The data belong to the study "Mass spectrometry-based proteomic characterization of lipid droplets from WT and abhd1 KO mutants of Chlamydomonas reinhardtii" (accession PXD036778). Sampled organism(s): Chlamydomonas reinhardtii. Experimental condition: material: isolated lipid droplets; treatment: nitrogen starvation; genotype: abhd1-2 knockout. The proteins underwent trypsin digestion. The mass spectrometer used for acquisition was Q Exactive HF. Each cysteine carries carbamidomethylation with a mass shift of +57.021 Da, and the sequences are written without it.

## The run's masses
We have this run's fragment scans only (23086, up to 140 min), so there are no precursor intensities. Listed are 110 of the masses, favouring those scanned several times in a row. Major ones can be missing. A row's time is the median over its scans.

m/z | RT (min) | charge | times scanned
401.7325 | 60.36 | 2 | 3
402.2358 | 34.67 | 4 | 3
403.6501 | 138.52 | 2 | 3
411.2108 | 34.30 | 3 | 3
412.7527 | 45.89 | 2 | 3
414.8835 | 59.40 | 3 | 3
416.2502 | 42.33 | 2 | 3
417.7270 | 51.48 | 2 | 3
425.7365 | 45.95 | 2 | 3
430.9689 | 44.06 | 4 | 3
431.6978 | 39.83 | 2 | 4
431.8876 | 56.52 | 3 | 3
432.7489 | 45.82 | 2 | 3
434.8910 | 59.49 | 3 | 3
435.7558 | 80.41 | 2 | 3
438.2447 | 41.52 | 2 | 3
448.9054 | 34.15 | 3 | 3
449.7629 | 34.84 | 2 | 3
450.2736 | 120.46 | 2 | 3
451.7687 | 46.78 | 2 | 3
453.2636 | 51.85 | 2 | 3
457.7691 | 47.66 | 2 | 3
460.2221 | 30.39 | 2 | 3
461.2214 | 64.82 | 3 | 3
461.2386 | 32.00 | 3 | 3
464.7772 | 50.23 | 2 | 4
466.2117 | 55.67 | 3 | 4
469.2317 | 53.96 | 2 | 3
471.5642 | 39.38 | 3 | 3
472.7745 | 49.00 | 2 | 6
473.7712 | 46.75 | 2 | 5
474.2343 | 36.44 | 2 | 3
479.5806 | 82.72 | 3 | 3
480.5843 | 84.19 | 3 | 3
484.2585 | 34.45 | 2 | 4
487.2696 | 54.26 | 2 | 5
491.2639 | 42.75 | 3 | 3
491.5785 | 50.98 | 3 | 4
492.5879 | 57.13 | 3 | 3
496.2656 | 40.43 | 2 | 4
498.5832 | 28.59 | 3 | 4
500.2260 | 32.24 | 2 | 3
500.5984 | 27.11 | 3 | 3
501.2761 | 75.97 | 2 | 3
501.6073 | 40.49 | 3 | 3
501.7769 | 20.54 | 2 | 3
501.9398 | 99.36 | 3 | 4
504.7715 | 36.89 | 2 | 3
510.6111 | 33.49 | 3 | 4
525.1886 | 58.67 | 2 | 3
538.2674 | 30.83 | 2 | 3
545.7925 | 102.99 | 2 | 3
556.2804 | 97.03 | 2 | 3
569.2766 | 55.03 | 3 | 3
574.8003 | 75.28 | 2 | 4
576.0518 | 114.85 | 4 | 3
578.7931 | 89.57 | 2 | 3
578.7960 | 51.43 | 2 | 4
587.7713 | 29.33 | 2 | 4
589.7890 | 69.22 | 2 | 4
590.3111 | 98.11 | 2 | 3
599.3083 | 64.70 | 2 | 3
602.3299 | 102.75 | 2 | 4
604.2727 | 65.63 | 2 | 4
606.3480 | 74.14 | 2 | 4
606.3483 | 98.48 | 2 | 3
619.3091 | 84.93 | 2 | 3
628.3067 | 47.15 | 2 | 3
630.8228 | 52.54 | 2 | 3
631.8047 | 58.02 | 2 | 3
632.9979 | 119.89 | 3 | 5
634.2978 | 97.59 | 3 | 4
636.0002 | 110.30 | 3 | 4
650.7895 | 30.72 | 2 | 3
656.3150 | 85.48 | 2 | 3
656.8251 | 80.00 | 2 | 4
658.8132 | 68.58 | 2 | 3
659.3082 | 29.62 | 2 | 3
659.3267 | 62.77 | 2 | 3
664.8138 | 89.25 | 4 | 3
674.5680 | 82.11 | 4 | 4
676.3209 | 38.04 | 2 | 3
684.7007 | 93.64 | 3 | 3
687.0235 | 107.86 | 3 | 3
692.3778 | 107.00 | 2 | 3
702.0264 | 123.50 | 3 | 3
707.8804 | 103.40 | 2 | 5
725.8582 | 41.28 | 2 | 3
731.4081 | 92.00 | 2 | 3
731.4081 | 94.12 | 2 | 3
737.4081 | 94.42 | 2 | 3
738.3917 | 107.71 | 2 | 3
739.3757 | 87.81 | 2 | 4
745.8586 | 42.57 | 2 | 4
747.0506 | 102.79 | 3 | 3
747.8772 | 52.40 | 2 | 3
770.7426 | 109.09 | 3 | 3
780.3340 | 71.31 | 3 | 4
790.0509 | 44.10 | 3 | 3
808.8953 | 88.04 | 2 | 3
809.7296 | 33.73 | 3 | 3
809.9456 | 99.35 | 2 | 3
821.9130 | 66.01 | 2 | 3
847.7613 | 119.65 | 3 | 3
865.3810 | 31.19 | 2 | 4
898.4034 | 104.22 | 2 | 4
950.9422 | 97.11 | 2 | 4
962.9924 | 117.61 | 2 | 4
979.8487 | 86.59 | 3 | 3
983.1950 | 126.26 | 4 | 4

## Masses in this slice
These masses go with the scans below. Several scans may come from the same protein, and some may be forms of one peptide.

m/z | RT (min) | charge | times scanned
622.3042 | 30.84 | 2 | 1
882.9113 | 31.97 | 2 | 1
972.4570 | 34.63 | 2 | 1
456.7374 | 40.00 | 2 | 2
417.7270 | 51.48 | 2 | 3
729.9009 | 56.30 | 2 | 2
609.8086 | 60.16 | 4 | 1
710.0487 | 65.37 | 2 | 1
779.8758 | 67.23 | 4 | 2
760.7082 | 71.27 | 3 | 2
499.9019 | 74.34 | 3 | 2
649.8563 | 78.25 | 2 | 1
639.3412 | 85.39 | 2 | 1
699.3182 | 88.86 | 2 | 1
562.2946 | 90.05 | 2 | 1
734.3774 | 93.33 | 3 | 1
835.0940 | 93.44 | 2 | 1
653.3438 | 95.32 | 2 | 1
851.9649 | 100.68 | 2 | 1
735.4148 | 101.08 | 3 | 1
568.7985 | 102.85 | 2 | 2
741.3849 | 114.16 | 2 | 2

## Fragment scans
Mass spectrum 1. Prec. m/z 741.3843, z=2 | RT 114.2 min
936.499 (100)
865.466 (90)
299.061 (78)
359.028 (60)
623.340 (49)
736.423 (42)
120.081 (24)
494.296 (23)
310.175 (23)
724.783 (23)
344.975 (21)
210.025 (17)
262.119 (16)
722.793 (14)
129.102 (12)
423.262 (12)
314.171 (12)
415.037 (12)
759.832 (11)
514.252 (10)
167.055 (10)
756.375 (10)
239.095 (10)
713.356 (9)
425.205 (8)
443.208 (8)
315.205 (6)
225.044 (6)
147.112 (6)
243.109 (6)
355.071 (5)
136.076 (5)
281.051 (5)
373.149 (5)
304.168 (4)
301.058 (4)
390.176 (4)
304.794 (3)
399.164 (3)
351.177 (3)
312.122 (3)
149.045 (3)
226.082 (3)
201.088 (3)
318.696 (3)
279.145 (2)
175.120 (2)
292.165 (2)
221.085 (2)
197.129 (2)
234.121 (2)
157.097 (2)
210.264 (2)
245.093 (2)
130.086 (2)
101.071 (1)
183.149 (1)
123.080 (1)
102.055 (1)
Rank 1: GVFNQAEIEALYK - 99%
Interpreted peaks: {"Imm-Q": 101.07, "Imm-E": 102.06, "Imm-F": 120.08, "a2+": 129.10, "y1-NH3+": 130.09, "Imm-Y": 136.08, "y1+": 147.11, "b2+": 157.10, "int(AE)": 201.09, "int(FN-CO)": 234.12, "int(NQ)": 243.11, "int(FN)": 262.12, "y2-H2O+": 292.17, "b3+": 304.17, "y2+": 310.18, "int(AEI)": 314.17, "int(FNQ)": 390.18, "y3+": 423.26, "y4+": 494.30, "y5+": 623.34, "y6+": 736.42, "y7+": 865.47, "y8+": 936.50}

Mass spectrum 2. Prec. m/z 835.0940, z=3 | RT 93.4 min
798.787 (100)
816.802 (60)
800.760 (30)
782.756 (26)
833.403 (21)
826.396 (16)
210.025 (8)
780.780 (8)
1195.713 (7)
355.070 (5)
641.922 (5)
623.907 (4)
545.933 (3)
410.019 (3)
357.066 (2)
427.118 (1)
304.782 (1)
Rank 1: no confident match

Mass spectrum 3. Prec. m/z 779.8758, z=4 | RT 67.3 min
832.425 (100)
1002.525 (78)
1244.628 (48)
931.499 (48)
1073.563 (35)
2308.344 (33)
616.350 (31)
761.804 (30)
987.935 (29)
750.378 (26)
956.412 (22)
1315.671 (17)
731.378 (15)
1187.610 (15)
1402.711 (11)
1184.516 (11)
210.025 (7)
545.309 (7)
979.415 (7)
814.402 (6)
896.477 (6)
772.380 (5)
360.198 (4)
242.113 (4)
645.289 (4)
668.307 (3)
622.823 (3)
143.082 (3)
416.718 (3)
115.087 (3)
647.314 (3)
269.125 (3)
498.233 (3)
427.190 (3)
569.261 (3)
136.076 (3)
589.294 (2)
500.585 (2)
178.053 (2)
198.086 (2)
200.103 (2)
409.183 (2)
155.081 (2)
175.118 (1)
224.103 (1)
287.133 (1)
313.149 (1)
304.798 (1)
Rank 1: AAGSADGNTFHSPLYAGPSAGNAAVTDAGKGQR - 99%
Interpreted peaks: {"a2+": 115.09, "Imm-Y": 136.08, "b2+": 143.08, "int(GP)": 155.08, "y1+": 175.12, "b3+": 200.10, "int(GPS-H2O)": 224.10, "int(GPS)": 242.11, "b4-H2O+": 269.13, "b4+": 287.13, "int(AGPS)": 313.15, "y3+": 360.20, "y8++": 416.72, "int(PSAGN)": 427.19, "int(PSAGNA)": 498.23, "y16+++": 500.59, "y5+": 545.31, "y6+": 616.35, "y13++": 622.82, "y7+": 731.38, "y16++": 750.38, "y18++": 814.40, "y8+": 832.43, "y9+": 931.50, "y10+": 1002.53, "y11+": 1073.56, "y12+": 1187.61, "y13+": 1244.63, "y14+": 1315.67, "y15+": 1402.71}

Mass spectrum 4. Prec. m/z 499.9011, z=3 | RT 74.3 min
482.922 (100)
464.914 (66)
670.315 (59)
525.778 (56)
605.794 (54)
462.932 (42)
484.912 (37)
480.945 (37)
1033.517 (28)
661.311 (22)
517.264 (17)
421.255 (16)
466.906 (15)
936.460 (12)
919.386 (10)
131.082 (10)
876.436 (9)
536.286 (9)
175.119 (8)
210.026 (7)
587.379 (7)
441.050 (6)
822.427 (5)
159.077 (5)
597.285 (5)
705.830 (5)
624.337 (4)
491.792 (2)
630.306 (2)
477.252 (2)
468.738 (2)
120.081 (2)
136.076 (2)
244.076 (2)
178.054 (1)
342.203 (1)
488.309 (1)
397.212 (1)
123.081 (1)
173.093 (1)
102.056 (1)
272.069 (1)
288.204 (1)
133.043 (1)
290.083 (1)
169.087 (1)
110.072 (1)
Rank 1: SAECPNFRDFVR - 99%
Interpreted peaks: {"Imm-E": 102.06, "Imm-F": 120.08, "a2+": 131.08, "Imm-C(cam)": 133.04, "b2+": 159.08, "y1+": 175.12, "int(EC-H2O)": 272.07, "int(EC)": 290.08, "y3+": 421.26, "y7-NH3++": 468.74, "y7++": 477.25, "y8-NH3++": 517.26, "y8++": 525.78, "y4+": 536.29, "y9-NH3++": 597.29, "y9++": 605.79, "y10-H2O++": 661.31, "y10++": 670.32, "y11++": 705.83, "y6-NH3+": 822.43, "y8-NH3+": 1033.52}

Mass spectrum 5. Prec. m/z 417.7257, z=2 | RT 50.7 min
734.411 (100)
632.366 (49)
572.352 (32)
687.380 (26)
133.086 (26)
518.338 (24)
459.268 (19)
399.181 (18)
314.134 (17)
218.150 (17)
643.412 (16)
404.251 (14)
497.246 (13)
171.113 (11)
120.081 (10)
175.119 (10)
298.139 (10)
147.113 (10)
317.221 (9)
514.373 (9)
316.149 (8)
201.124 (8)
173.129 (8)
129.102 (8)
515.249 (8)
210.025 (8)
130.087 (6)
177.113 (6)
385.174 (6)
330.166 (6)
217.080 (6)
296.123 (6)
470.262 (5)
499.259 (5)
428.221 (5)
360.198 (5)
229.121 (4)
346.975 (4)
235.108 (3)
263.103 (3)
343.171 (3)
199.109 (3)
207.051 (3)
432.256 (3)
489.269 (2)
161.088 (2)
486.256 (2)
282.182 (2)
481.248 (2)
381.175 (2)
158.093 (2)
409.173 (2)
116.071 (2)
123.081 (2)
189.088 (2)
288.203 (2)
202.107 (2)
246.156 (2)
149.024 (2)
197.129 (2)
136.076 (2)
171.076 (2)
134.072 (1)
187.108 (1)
Rank 1: FDIVNAR - 99%
Interpreted peaks: {"Imm-F": 120.08, "y1-NH3+": 158.09, "y1+": 175.12, "a2+": 235.11, "y2+": 246.16, "b2+": 263.10, "y3-NH3+": 343.17, "y3+": 360.20, "y4+": 459.27, "y5+": 572.35, "y6+": 687.38}

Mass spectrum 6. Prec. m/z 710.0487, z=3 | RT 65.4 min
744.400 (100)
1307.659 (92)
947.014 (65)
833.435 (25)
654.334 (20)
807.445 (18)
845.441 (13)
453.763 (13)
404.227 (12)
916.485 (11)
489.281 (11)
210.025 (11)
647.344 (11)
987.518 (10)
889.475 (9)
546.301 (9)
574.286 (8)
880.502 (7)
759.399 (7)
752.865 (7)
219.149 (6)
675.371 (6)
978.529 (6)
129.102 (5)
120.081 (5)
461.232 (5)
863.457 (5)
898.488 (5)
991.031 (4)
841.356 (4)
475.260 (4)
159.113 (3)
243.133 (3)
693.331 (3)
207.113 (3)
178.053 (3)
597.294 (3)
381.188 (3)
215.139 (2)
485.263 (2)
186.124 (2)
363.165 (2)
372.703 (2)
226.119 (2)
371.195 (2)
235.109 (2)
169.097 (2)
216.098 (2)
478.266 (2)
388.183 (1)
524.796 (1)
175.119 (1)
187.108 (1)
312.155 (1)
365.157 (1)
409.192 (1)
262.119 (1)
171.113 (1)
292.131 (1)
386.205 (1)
Rank 1: FSPASGRPGLAVAATPTAAAASR with an M+1 precursor - 99%
Interpreted peaks: {"Imm-F": 120.08, "int(PA)": 169.10, "int(GL)": 171.11, "y1+": 175.12, "a2+": 207.11, "int(ASG)": 216.10, "b2+": 235.11, "int(ATPT)": 371.20, "y8++": 372.70, "y4+": 404.23, "y5+": 475.26, "y11-H2O++": 485.26, "y6+": 546.30, "y7+": 647.34, "y8+": 744.40, "y9+": 845.44, "b20-NH3++": 889.48, "y20++": 898.49, "y10+": 916.49, "y21++": 947.01, "y11+": 987.52}

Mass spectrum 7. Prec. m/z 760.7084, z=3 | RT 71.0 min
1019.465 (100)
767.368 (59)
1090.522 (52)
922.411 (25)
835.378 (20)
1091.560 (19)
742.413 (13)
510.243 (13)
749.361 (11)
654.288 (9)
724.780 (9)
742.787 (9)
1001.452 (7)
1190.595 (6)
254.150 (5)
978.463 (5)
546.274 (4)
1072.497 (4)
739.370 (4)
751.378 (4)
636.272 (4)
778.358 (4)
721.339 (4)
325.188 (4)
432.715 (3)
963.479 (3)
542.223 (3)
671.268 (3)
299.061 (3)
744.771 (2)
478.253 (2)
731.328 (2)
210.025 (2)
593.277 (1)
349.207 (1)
Rank 1: GHGDSSLLPVGAVAPSGGGADETTK - 99%
Interpreted peaks: {"int(PVG)": 254.15, "int(PVGA)": 325.19, "y3+": 349.21, "b9++": 432.72, "y4+": 478.25, "y11++": 510.24, "b12++": 546.27, "y5+": 593.28, "b7-H2O+": 636.27, "b7+": 654.29, "y7+": 721.34, "a8+": 739.37, "b8-H2O+": 749.36, "b8+": 767.37, "y8+": 778.36, "y9+": 835.38, "y10+": 922.41, "b10+": 963.48, "y11-H2O+": 1001.45, "y11+": 1019.47, "y12-H2O+": 1072.50, "y12+": 1090.52, "b12+": 1091.56, "b13+": 1190.60}

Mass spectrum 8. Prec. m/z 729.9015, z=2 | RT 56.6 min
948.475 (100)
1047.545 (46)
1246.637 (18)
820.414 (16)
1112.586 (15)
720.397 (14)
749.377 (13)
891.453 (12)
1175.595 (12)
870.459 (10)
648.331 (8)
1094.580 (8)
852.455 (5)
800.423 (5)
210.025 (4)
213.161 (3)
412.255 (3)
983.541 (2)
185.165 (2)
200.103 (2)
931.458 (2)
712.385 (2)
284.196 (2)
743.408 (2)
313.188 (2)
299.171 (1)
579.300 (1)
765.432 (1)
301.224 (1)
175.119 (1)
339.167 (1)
Rank 1: VLAQVGAATGSSLER - 99%
Interpreted peaks: {"y1+": 175.12, "a2+": 185.17, "int(AQ)": 200.10, "b2+": 213.16, "b3+": 284.20, "int(AQV)": 299.17, "int(LAQ)": 313.19, "b4+": 412.26, "y12-H2O++": 579.30, "y6+": 648.33, "y7+": 749.38, "y8+": 820.41, "y9+": 891.45, "y10+": 948.48, "y11+": 1047.55, "y12+": 1175.60, "y13+": 1246.64}

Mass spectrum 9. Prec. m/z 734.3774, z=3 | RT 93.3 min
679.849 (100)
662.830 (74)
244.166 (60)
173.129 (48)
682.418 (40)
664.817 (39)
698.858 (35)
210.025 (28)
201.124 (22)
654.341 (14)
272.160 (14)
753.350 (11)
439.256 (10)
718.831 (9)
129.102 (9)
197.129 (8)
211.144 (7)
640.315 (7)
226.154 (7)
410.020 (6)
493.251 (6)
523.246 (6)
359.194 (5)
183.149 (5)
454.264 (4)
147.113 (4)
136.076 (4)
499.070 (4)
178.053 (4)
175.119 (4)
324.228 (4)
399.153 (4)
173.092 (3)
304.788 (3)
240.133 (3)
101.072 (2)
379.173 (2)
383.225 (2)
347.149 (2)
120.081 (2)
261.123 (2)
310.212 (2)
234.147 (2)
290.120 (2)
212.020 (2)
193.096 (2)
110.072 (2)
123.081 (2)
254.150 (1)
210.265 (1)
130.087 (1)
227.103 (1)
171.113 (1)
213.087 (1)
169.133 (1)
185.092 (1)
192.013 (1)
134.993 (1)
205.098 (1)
Rank 1: TVATPLLCM(+15.99)SAKDDPIIDPK - 90%
Interpreted peaks: {"y1-H2O+": 129.10, "y1-NH3+": 130.09, "y1+": 147.11, "a2+": 173.13, "b2+": 201.12, "y2-H2O+": 226.15, "y2+": 244.17, "b3-H2O+": 254.15, "b3+": 272.16, "int(PLL)": 324.23, "y3+": 359.19, "int(DPII)": 439.26, "y4-H2O+": 454.26, "y12-NH3++": 664.82, "y6+": 682.42, "y13++": 753.35}

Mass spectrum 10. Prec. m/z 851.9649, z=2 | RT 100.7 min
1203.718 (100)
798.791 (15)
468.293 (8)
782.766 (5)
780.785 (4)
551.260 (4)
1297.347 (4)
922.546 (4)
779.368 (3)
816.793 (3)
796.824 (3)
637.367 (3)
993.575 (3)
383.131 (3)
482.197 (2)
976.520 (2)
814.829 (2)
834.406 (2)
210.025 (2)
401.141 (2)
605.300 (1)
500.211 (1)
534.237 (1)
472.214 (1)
Rank 1: GGGGGDVPLAAAAAAVPPVR - 90%
Interpreted peaks: {"b6-H2O+": 383.13, "b6+": 401.14, "y4+": 468.29, "a7+": 472.21, "b7-H2O+": 482.20, "b7+": 500.21, "b11-H2O+": 834.41, "y10+": 922.55, "y11+": 993.58, "y13+": 1203.72}

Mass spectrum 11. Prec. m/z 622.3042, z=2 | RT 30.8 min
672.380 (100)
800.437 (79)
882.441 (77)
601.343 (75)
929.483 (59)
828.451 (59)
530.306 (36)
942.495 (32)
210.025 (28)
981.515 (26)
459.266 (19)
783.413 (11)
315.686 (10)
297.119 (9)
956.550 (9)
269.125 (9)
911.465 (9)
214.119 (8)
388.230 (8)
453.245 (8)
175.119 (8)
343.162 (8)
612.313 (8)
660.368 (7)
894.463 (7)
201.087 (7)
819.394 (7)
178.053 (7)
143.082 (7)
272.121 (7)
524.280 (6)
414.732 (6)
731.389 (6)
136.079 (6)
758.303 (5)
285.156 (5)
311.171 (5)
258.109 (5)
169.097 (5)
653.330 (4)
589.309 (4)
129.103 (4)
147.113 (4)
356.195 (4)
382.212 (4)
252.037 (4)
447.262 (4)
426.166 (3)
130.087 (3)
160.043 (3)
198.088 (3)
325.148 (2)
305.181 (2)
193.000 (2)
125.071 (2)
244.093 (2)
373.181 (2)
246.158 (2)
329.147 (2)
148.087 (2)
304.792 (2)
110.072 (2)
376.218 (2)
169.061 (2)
Rank 1: EGGAEQAAAAAAAR - 99%
Interpreted peaks: {"int(AA)": 143.08, "b2-H2O+": 169.06, "y1+": 175.12, "int(AE)": 201.09, "int(AAA)": 214.12, "b3+": 244.09, "y2+": 246.16, "int(EQ)": 258.11, "int(AAAA)": 285.16, "b4-H2O+": 297.12, "int(AEQ)": 329.15, "y4+": 388.23, "b5-H2O+": 426.17, "y5+": 459.27, "y6+": 530.31, "y7+": 601.34, "y8+": 672.38, "y9-NH3+": 783.41, "y9+": 800.44, "y10-H2O+": 911.47, "y10+": 929.48}

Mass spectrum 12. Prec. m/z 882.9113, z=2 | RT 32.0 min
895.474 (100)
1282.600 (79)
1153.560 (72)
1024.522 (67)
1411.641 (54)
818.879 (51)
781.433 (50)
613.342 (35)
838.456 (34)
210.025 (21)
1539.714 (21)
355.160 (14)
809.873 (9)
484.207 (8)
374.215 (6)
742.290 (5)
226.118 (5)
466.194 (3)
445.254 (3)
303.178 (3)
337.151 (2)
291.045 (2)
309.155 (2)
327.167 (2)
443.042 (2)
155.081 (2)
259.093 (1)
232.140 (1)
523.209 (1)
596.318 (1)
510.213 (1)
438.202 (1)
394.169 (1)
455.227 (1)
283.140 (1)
Rank 1: GAPGAEEEEGGPAPAAAAGR - 99%
Interpreted peaks: {"int(PG)": 155.08, "b3+": 226.12, "y2+": 232.14, "int(EE)": 259.09, "b4+": 283.14, "y3+": 303.18, "int(PGAE)": 355.16, "y4+": 374.22, "y5+": 445.25, "int(PGAEE)": 484.21, "y7-NH3+": 596.32, "y7+": 613.34, "y9+": 781.43, "y18-H2O++": 809.87, "y18++": 818.88, "y10+": 838.46, "y11+": 895.47, "y12+": 1024.52, "y13+": 1153.56, "y14+": 1282.60, "y15+": 1411.64, "y17+": 1539.71}

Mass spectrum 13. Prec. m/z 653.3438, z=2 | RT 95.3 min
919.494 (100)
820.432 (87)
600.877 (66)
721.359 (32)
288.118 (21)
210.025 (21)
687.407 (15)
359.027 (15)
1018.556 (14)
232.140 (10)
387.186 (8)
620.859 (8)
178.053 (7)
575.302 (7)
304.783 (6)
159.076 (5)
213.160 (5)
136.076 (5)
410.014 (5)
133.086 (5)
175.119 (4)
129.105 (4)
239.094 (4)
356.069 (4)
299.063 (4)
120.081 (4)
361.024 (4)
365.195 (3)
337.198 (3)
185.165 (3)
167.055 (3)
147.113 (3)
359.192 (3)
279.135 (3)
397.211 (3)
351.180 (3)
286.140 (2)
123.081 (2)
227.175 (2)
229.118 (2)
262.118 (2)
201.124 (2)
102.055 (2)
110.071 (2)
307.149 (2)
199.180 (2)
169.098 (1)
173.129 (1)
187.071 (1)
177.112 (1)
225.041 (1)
Rank 1: TGEVVVFNLDGR - 99%
Interpreted peaks: {"Imm-E": 102.06, "Imm-F": 120.08, "b2+": 159.08, "y1+": 175.12, "int(GE)": 187.07, "int(EV-CO)": 201.12, "int(EV)": 229.12, "y2+": 232.14, "int(FN)": 262.12, "int(GEV)": 286.14, "b3+": 288.12, "a4+": 359.19, "b4+": 387.19, "y6+": 721.36, "y7+": 820.43, "y8+": 919.49, "y9+": 1018.56}

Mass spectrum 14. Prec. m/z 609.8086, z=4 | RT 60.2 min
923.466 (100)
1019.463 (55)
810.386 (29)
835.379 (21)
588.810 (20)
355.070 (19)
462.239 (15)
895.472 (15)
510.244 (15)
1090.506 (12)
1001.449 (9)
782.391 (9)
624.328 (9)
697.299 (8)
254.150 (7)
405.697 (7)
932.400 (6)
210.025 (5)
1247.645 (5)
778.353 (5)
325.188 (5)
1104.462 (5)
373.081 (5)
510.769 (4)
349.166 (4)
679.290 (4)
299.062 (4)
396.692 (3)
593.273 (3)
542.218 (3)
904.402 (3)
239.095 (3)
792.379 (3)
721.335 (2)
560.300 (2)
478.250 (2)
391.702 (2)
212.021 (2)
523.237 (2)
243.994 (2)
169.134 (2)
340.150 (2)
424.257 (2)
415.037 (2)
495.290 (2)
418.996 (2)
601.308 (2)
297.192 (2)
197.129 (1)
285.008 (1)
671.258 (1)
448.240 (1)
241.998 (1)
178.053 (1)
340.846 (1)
Against scan 7, the neutral mass is about 156.10 Da heavier. Recurring here: that scan's y4+, y5+, y7+, y8+, y9+, y11+ and y12+. Moved by the same mass, divided by the ion's charge: scan 7's b7+ to 810.39 (b8+ here), b8+ to 923.47 (b9+ here), b9++ to 510.77 (b10++ here), b12+ to 1247.65 (b13+ here), b12++ to 624.33 (b13++ here).
Rank 1: RGHGDSSLLPVGAVAPSGGGADETTK - 99%
Interpreted peaks: {"int(PV-CO)": 169.13, "int(PV)": 197.13, "int(PVG)": 254.15, "int(PVGA)": 325.19, "b7-H2O++": 340.15, "b10+++": 340.85, "b8-H2O++": 396.69, "b8++": 405.70, "int(PVGAV)": 424.26, "b9++": 462.24, "y4+": 478.25, "int(PVGAVA)": 495.29, "b10++": 510.77, "b5+": 523.24, "b11++": 560.30, "b12++": 588.81, "y5+": 593.27, "b13++": 624.33, "b7-H2O+": 679.29, "b7+": 697.30, "y7+": 721.34, "y8+": 778.35, "a8+": 782.39, "b8-H2O+": 792.38, "b8+": 810.39, "y9+": 835.38, "a9+": 895.47, "y10-H2O+": 904.40, "b9+": 923.47, "y11-H2O+": 1001.45, "y11+": 1019.46, "y12+": 1090.51, "b13+": 1247.65}

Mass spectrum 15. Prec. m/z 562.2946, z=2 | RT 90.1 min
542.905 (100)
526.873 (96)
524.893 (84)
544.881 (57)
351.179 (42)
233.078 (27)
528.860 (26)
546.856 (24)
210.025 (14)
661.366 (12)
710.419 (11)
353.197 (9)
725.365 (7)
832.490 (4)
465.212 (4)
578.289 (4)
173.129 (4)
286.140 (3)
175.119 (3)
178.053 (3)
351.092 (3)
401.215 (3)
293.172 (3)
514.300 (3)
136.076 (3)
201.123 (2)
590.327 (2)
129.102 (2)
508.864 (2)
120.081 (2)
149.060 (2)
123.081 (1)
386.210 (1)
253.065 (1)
Rank 1: GDILFLNM(+15.99)GK - 90%
Interpreted peaks: {"Imm-F": 120.08, "y1-H2O+": 129.10, "b3+": 286.14, "y4-CH4SO+": 401.22, "y4+": 465.21, "y5-CH4SO+": 514.30, "y5+": 578.29, "y6-CH4SO+": 661.37, "y6+": 725.37}

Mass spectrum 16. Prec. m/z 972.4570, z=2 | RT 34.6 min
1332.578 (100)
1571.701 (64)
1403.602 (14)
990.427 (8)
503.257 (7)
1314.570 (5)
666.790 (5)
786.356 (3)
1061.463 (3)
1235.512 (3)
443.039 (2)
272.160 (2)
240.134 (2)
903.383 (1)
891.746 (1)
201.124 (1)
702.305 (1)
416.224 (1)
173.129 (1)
Rank 1: SIATPAAPSSASGGGNDSPSGR - 99%
Interpreted peaks: {"a2+": 173.13, "b2+": 201.12, "int(PAA)": 240.13, "b3+": 272.16, "y4+": 416.22, "y5+": 503.26, "y15++": 666.79, "y16++": 702.31, "y18++": 786.36, "y10+": 903.38, "y11+": 990.43, "y12+": 1061.46, "y14+": 1235.51, "y15-H2O+": 1314.57, "y15+": 1332.58, "y16+": 1403.60, "y18+": 1571.70}

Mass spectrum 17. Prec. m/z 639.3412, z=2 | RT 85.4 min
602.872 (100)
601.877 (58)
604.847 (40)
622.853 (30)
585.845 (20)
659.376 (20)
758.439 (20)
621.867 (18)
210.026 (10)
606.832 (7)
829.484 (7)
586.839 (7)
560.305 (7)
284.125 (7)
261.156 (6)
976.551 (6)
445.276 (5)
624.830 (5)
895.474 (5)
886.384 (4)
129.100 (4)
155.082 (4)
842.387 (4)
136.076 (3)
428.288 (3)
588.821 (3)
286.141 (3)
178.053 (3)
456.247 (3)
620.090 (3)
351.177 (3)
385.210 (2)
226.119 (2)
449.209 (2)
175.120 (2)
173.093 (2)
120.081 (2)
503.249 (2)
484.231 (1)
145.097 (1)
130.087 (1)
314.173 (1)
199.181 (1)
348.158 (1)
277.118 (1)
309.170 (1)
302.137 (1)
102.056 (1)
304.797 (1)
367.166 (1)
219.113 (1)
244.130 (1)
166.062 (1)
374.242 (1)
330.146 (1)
Rank 1: ATEFAVVDAINK - 99%
Interpreted peaks: {"Imm-E": 102.06, "Imm-F": 120.08, "y1-NH3+": 130.09, "a2+": 145.10, "b2-H2O+": 155.08, "b2+": 173.09, "y2-NH3+": 244.13, "y2+": 261.16, "b3-H2O+": 284.13, "int(VDA)": 286.14, "b3+": 302.14, "int(VVD)": 314.17, "int(EFA-H2O)": 330.15, "int(EFA)": 348.16, "y3+": 374.24, "int(AVVD)": 385.21, "y4+": 445.28, "b4+": 449.21, "y5+": 560.31, "y6+": 659.38, "y7+": 758.44, "y8+": 829.48, "y9+": 976.55}

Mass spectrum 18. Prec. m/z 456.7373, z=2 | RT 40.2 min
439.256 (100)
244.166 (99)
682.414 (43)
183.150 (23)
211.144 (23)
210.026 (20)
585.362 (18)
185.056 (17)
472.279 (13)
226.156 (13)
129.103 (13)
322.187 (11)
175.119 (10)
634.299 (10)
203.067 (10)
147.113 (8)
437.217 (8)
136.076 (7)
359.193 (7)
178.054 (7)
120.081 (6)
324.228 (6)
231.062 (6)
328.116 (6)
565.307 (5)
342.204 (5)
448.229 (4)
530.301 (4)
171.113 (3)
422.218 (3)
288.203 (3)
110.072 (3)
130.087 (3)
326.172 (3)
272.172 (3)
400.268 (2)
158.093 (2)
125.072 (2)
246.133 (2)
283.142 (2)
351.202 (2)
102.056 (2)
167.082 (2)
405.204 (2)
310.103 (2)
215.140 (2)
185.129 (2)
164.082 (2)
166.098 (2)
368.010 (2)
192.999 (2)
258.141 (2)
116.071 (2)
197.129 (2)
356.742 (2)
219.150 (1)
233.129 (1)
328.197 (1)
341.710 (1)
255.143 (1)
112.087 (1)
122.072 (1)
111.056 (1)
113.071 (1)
Compared with scan 9, this peptide measures about 1288.65 Da lighter. Recurring here: that scan's y1+, y2+, y3+ and y6+.
Rank 1: DDPIIDPK - 99%
Interpreted peaks: {"y1-H2O+": 129.10, "y1-NH3+": 130.09, "y1+": 147.11, "a2+": 203.07, "y2-H2O+": 226.16, "b2+": 231.06, "y2+": 244.17, "b3-H2O+": 310.10, "int(PII)": 324.23, "int(DPI)": 326.17, "b3+": 328.12, "y6++": 341.71, "int(IID)": 342.20, "y3+": 359.19, "int(DPII)": 439.26, "prec-NH3++": 448.23, "y4+": 472.28, "y5+": 585.36, "y6+": 682.41}

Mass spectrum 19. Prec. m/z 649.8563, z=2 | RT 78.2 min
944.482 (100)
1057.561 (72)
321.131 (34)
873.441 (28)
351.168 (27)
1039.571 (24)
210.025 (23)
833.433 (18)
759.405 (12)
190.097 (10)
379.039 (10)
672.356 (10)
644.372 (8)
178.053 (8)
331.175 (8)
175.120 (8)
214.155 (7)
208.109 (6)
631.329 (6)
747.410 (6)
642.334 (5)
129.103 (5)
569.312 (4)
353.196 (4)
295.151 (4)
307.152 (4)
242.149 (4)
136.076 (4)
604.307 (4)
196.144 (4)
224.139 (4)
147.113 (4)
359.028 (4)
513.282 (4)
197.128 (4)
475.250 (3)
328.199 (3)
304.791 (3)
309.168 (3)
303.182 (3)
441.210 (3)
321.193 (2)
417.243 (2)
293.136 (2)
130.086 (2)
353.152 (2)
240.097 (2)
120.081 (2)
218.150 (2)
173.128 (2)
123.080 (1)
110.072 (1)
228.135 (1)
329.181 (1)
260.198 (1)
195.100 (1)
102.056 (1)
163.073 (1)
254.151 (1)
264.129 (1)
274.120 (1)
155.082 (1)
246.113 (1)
Rank 1: QLIANDNLLER - 99%
Interpreted peaks: {"Imm-E": 102.06, "y1+": 175.12, "a2+": 214.16, "b2-H2O+": 224.14, "int(NL)": 228.14, "b2+": 242.15, "y3+": 417.24, "y5+": 644.37, "y6+": 759.41, "y7+": 873.44, "y8+": 944.48, "y9+": 1057.56}

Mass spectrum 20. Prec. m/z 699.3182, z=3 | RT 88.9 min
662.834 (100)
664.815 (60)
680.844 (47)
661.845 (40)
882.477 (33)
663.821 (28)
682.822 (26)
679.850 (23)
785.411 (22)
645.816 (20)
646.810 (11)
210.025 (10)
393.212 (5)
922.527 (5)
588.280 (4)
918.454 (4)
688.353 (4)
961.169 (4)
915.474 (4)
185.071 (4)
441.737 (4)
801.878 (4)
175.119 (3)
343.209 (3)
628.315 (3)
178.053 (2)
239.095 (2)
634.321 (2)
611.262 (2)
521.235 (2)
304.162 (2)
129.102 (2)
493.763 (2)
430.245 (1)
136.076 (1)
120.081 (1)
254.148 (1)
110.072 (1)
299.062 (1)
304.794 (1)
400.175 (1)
Rank 1: unidentified

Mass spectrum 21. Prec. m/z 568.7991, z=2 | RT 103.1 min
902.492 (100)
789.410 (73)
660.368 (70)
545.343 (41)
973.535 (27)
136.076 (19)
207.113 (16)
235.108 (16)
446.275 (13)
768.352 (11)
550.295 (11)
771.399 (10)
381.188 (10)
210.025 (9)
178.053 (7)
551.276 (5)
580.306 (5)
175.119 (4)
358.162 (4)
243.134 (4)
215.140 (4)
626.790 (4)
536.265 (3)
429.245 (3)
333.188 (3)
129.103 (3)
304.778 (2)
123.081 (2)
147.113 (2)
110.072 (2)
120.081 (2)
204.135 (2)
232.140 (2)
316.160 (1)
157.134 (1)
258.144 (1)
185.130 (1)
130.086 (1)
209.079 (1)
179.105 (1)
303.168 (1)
Rank 1: YALEDVLTGR - 99%
Interpreted peaks: {"Imm-Y": 136.08, "int(AL-CO)": 157.13, "y1+": 175.12, "int(AL)": 185.13, "a2+": 207.11, "int(LT)": 215.14, "y2+": 232.14, "b2+": 235.11, "int(LE)": 243.13, "y3-NH3+": 316.16, "y3+": 333.19, "int(LED)": 358.16, "y4-NH3+": 429.25, "y4+": 446.28, "y5+": 545.34, "y6+": 660.37, "y7-H2O+": 771.40, "y7+": 789.41, "y8+": 902.49, "y9+": 973.54}

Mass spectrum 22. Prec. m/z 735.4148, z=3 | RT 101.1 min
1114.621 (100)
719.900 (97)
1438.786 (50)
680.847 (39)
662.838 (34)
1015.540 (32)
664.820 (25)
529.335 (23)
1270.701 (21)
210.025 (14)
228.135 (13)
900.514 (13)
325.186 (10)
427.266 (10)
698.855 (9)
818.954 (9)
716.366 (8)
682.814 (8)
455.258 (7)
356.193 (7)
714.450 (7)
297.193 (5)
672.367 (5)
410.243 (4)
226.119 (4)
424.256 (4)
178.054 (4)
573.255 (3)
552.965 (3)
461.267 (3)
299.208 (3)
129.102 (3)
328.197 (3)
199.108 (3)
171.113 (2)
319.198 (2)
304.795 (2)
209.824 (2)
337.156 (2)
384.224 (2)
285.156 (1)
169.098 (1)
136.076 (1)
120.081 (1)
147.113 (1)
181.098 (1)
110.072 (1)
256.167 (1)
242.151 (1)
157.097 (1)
Rank 1: AGVVGAIPTPAGVVDADGKPLTAK - 99%
Interpreted peaks: {"y1-H2O+": 129.10, "y1+": 147.11, "int(GV)": 157.10, "int(PA)": 169.10, "int(PT-CO)": 171.11, "int(PT-H2O)": 181.10, "int(PT)": 199.11, "int(PAG)": 226.12, "b3+": 228.14, "int(GAI)": 242.15, "y5-H2O++": 256.17, "y3+": 319.20, "int(PAGV)": 325.19, "b5+": 384.22, "int(PAGVV)": 424.26, "a6+": 427.27, "b6+": 455.26, "y5+": 529.34, "y7+": 714.45, "y15++": 719.90, "y17++": 818.95, "y9+": 900.51, "y10+": 1015.54, "y11+": 1114.62, "y13+": 1270.70, "y15+": 1438.79}

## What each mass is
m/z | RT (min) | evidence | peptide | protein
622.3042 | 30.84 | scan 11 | EGGAEQAAAAAAAR | Uncharacterized protein (A0A2K3DRW2)
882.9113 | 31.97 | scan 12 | GAPGAEEEEGGPAPAAAAGR | Disease resistance R13L4/SHOC-2-like LRR domain-containing protein (A0A2K3DUZ3)
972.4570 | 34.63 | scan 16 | SIATPAAPSSASGGGNDSPSGR | PNPLA domain-containing protein (A0A2K3DTR7)
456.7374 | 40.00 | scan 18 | DDPIIDPK | AB hydrolase-1 domain-containing protein (A0A2K3D4X5)
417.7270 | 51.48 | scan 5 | FDIVNAR | Endonuclease/exonuclease/phosphatase domain-containing protein (A0A2K3CR77)
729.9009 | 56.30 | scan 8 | VLAQVGAATGSSLER | EF-hand domain-containing protein (A8JHJ4)
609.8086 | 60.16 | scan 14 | RGHGDSSLLPVGAVAPSGGGADETTK | AB hydrolase-1 domain-containing protein (A0A2K3D4X5)
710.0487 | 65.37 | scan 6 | FSPASGRPGLAVAATPTAAAASR with an M+1 precursor | PNPLA domain-containing protein (A0A2K3DTR7)
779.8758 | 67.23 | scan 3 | AAGSADGNTFHSPLYAGPSAGNAAVTDAGKGQR | AB hydrolase-1 domain-containing protein (A0A2K3D4X5)
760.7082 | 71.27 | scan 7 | GHGDSSLLPVGAVAPSGGGADETTK | AB hydrolase-1 domain-containing protein (A0A2K3D4X5)
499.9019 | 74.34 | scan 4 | SAECPNFRDFVR | EF-hand domain-containing protein (A8JHJ4)
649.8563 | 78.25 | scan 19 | QLIANDNLLER | Disease resistance R13L4/SHOC-2-like LRR domain-containing protein (A0A2K3DUZ3)
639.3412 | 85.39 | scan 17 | ATEFAVVDAINK | 3-oxo-5-alpha-steroid 4-dehydrogenase C-terminal domain-containing protein (A8J6E6)
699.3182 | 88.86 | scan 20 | not assigned | -
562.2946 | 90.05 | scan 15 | GDILFLNM(+15.99)GK | Signal peptidase complex catalytic subunit SEC11 (A0A2K3DFC2)
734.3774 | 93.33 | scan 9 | TVATPLLCM(+15.99)SAKDDPIIDPK | AB hydrolase-1 domain-containing protein (A0A2K3D4X5)
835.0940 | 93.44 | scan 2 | not assigned | -
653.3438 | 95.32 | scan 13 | TGEVVVFNLDGR | Signal peptidase complex catalytic subunit SEC11 (A0A2K3DFC2)
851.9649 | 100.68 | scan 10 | GGGGGDVPLAAAAAAVPPVR | PNPLA domain-containing protein (A0A2K3DTR7)
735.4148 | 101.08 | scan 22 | AGVVGAIPTPAGVVDADGKPLTAK | 3-oxo-5-alpha-steroid 4-dehydrogenase C-terminal domain-containing protein (A8J6E6)
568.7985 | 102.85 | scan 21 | YALEDVLTGR | Uncharacterized protein (A0A2K3D943)
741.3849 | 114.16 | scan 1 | GVFNQAEIEALYK | EF-hand domain-containing protein (A8JHJ4)

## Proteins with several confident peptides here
- Scans 1, 4 and 8: 3 peptides of EF-hand domain-containing protein (CHLRE_15g641250v5, A8JHJ4). These scans cover residues 23-35, 71-82 and 141-155 of its 181 residues.
- Scans 3, 7, 9, 14 and 18: 5 peptides of AB hydrolase-1 domain-containing protein (CHLRE_12g532200v5, A0A2K3D4X5). These scans cover residues 19-77 and 397-416 of its 668 residues.
- Scans 6, 10 and 16: 3 peptides of PNPLA domain-containing protein (CHLRE_04g214700v5, A0A2K3DTR7). These scans cover residues 40-62, 389-410 and 737-756 of its 979 residues.
- Scans 12 and 19: 2 peptides of Disease resistance R13L4/SHOC-2-like LRR domain-containing protein (CHLRE_04g231614v5, A0A2K3DUZ3). These scans cover residues 293-303 and 457-476 of its 568 residues.
- Scans 13 and 15: 2 peptides of Signal peptidase complex catalytic subunit SEC11 (CHLRE_09g406800v5, A0A2K3DFC2). These scans cover residues 66-75 and 80-91 of its 182 residues.
- Scans 17 and 22: 2 peptides of 3-oxo-5-alpha-steroid 4-dehydrogenase C-terminal domain-containing protein (CHLRE_17g720950v5, A8J6E6). These scans cover residues 246-257 and 261-284 of its 367 residues.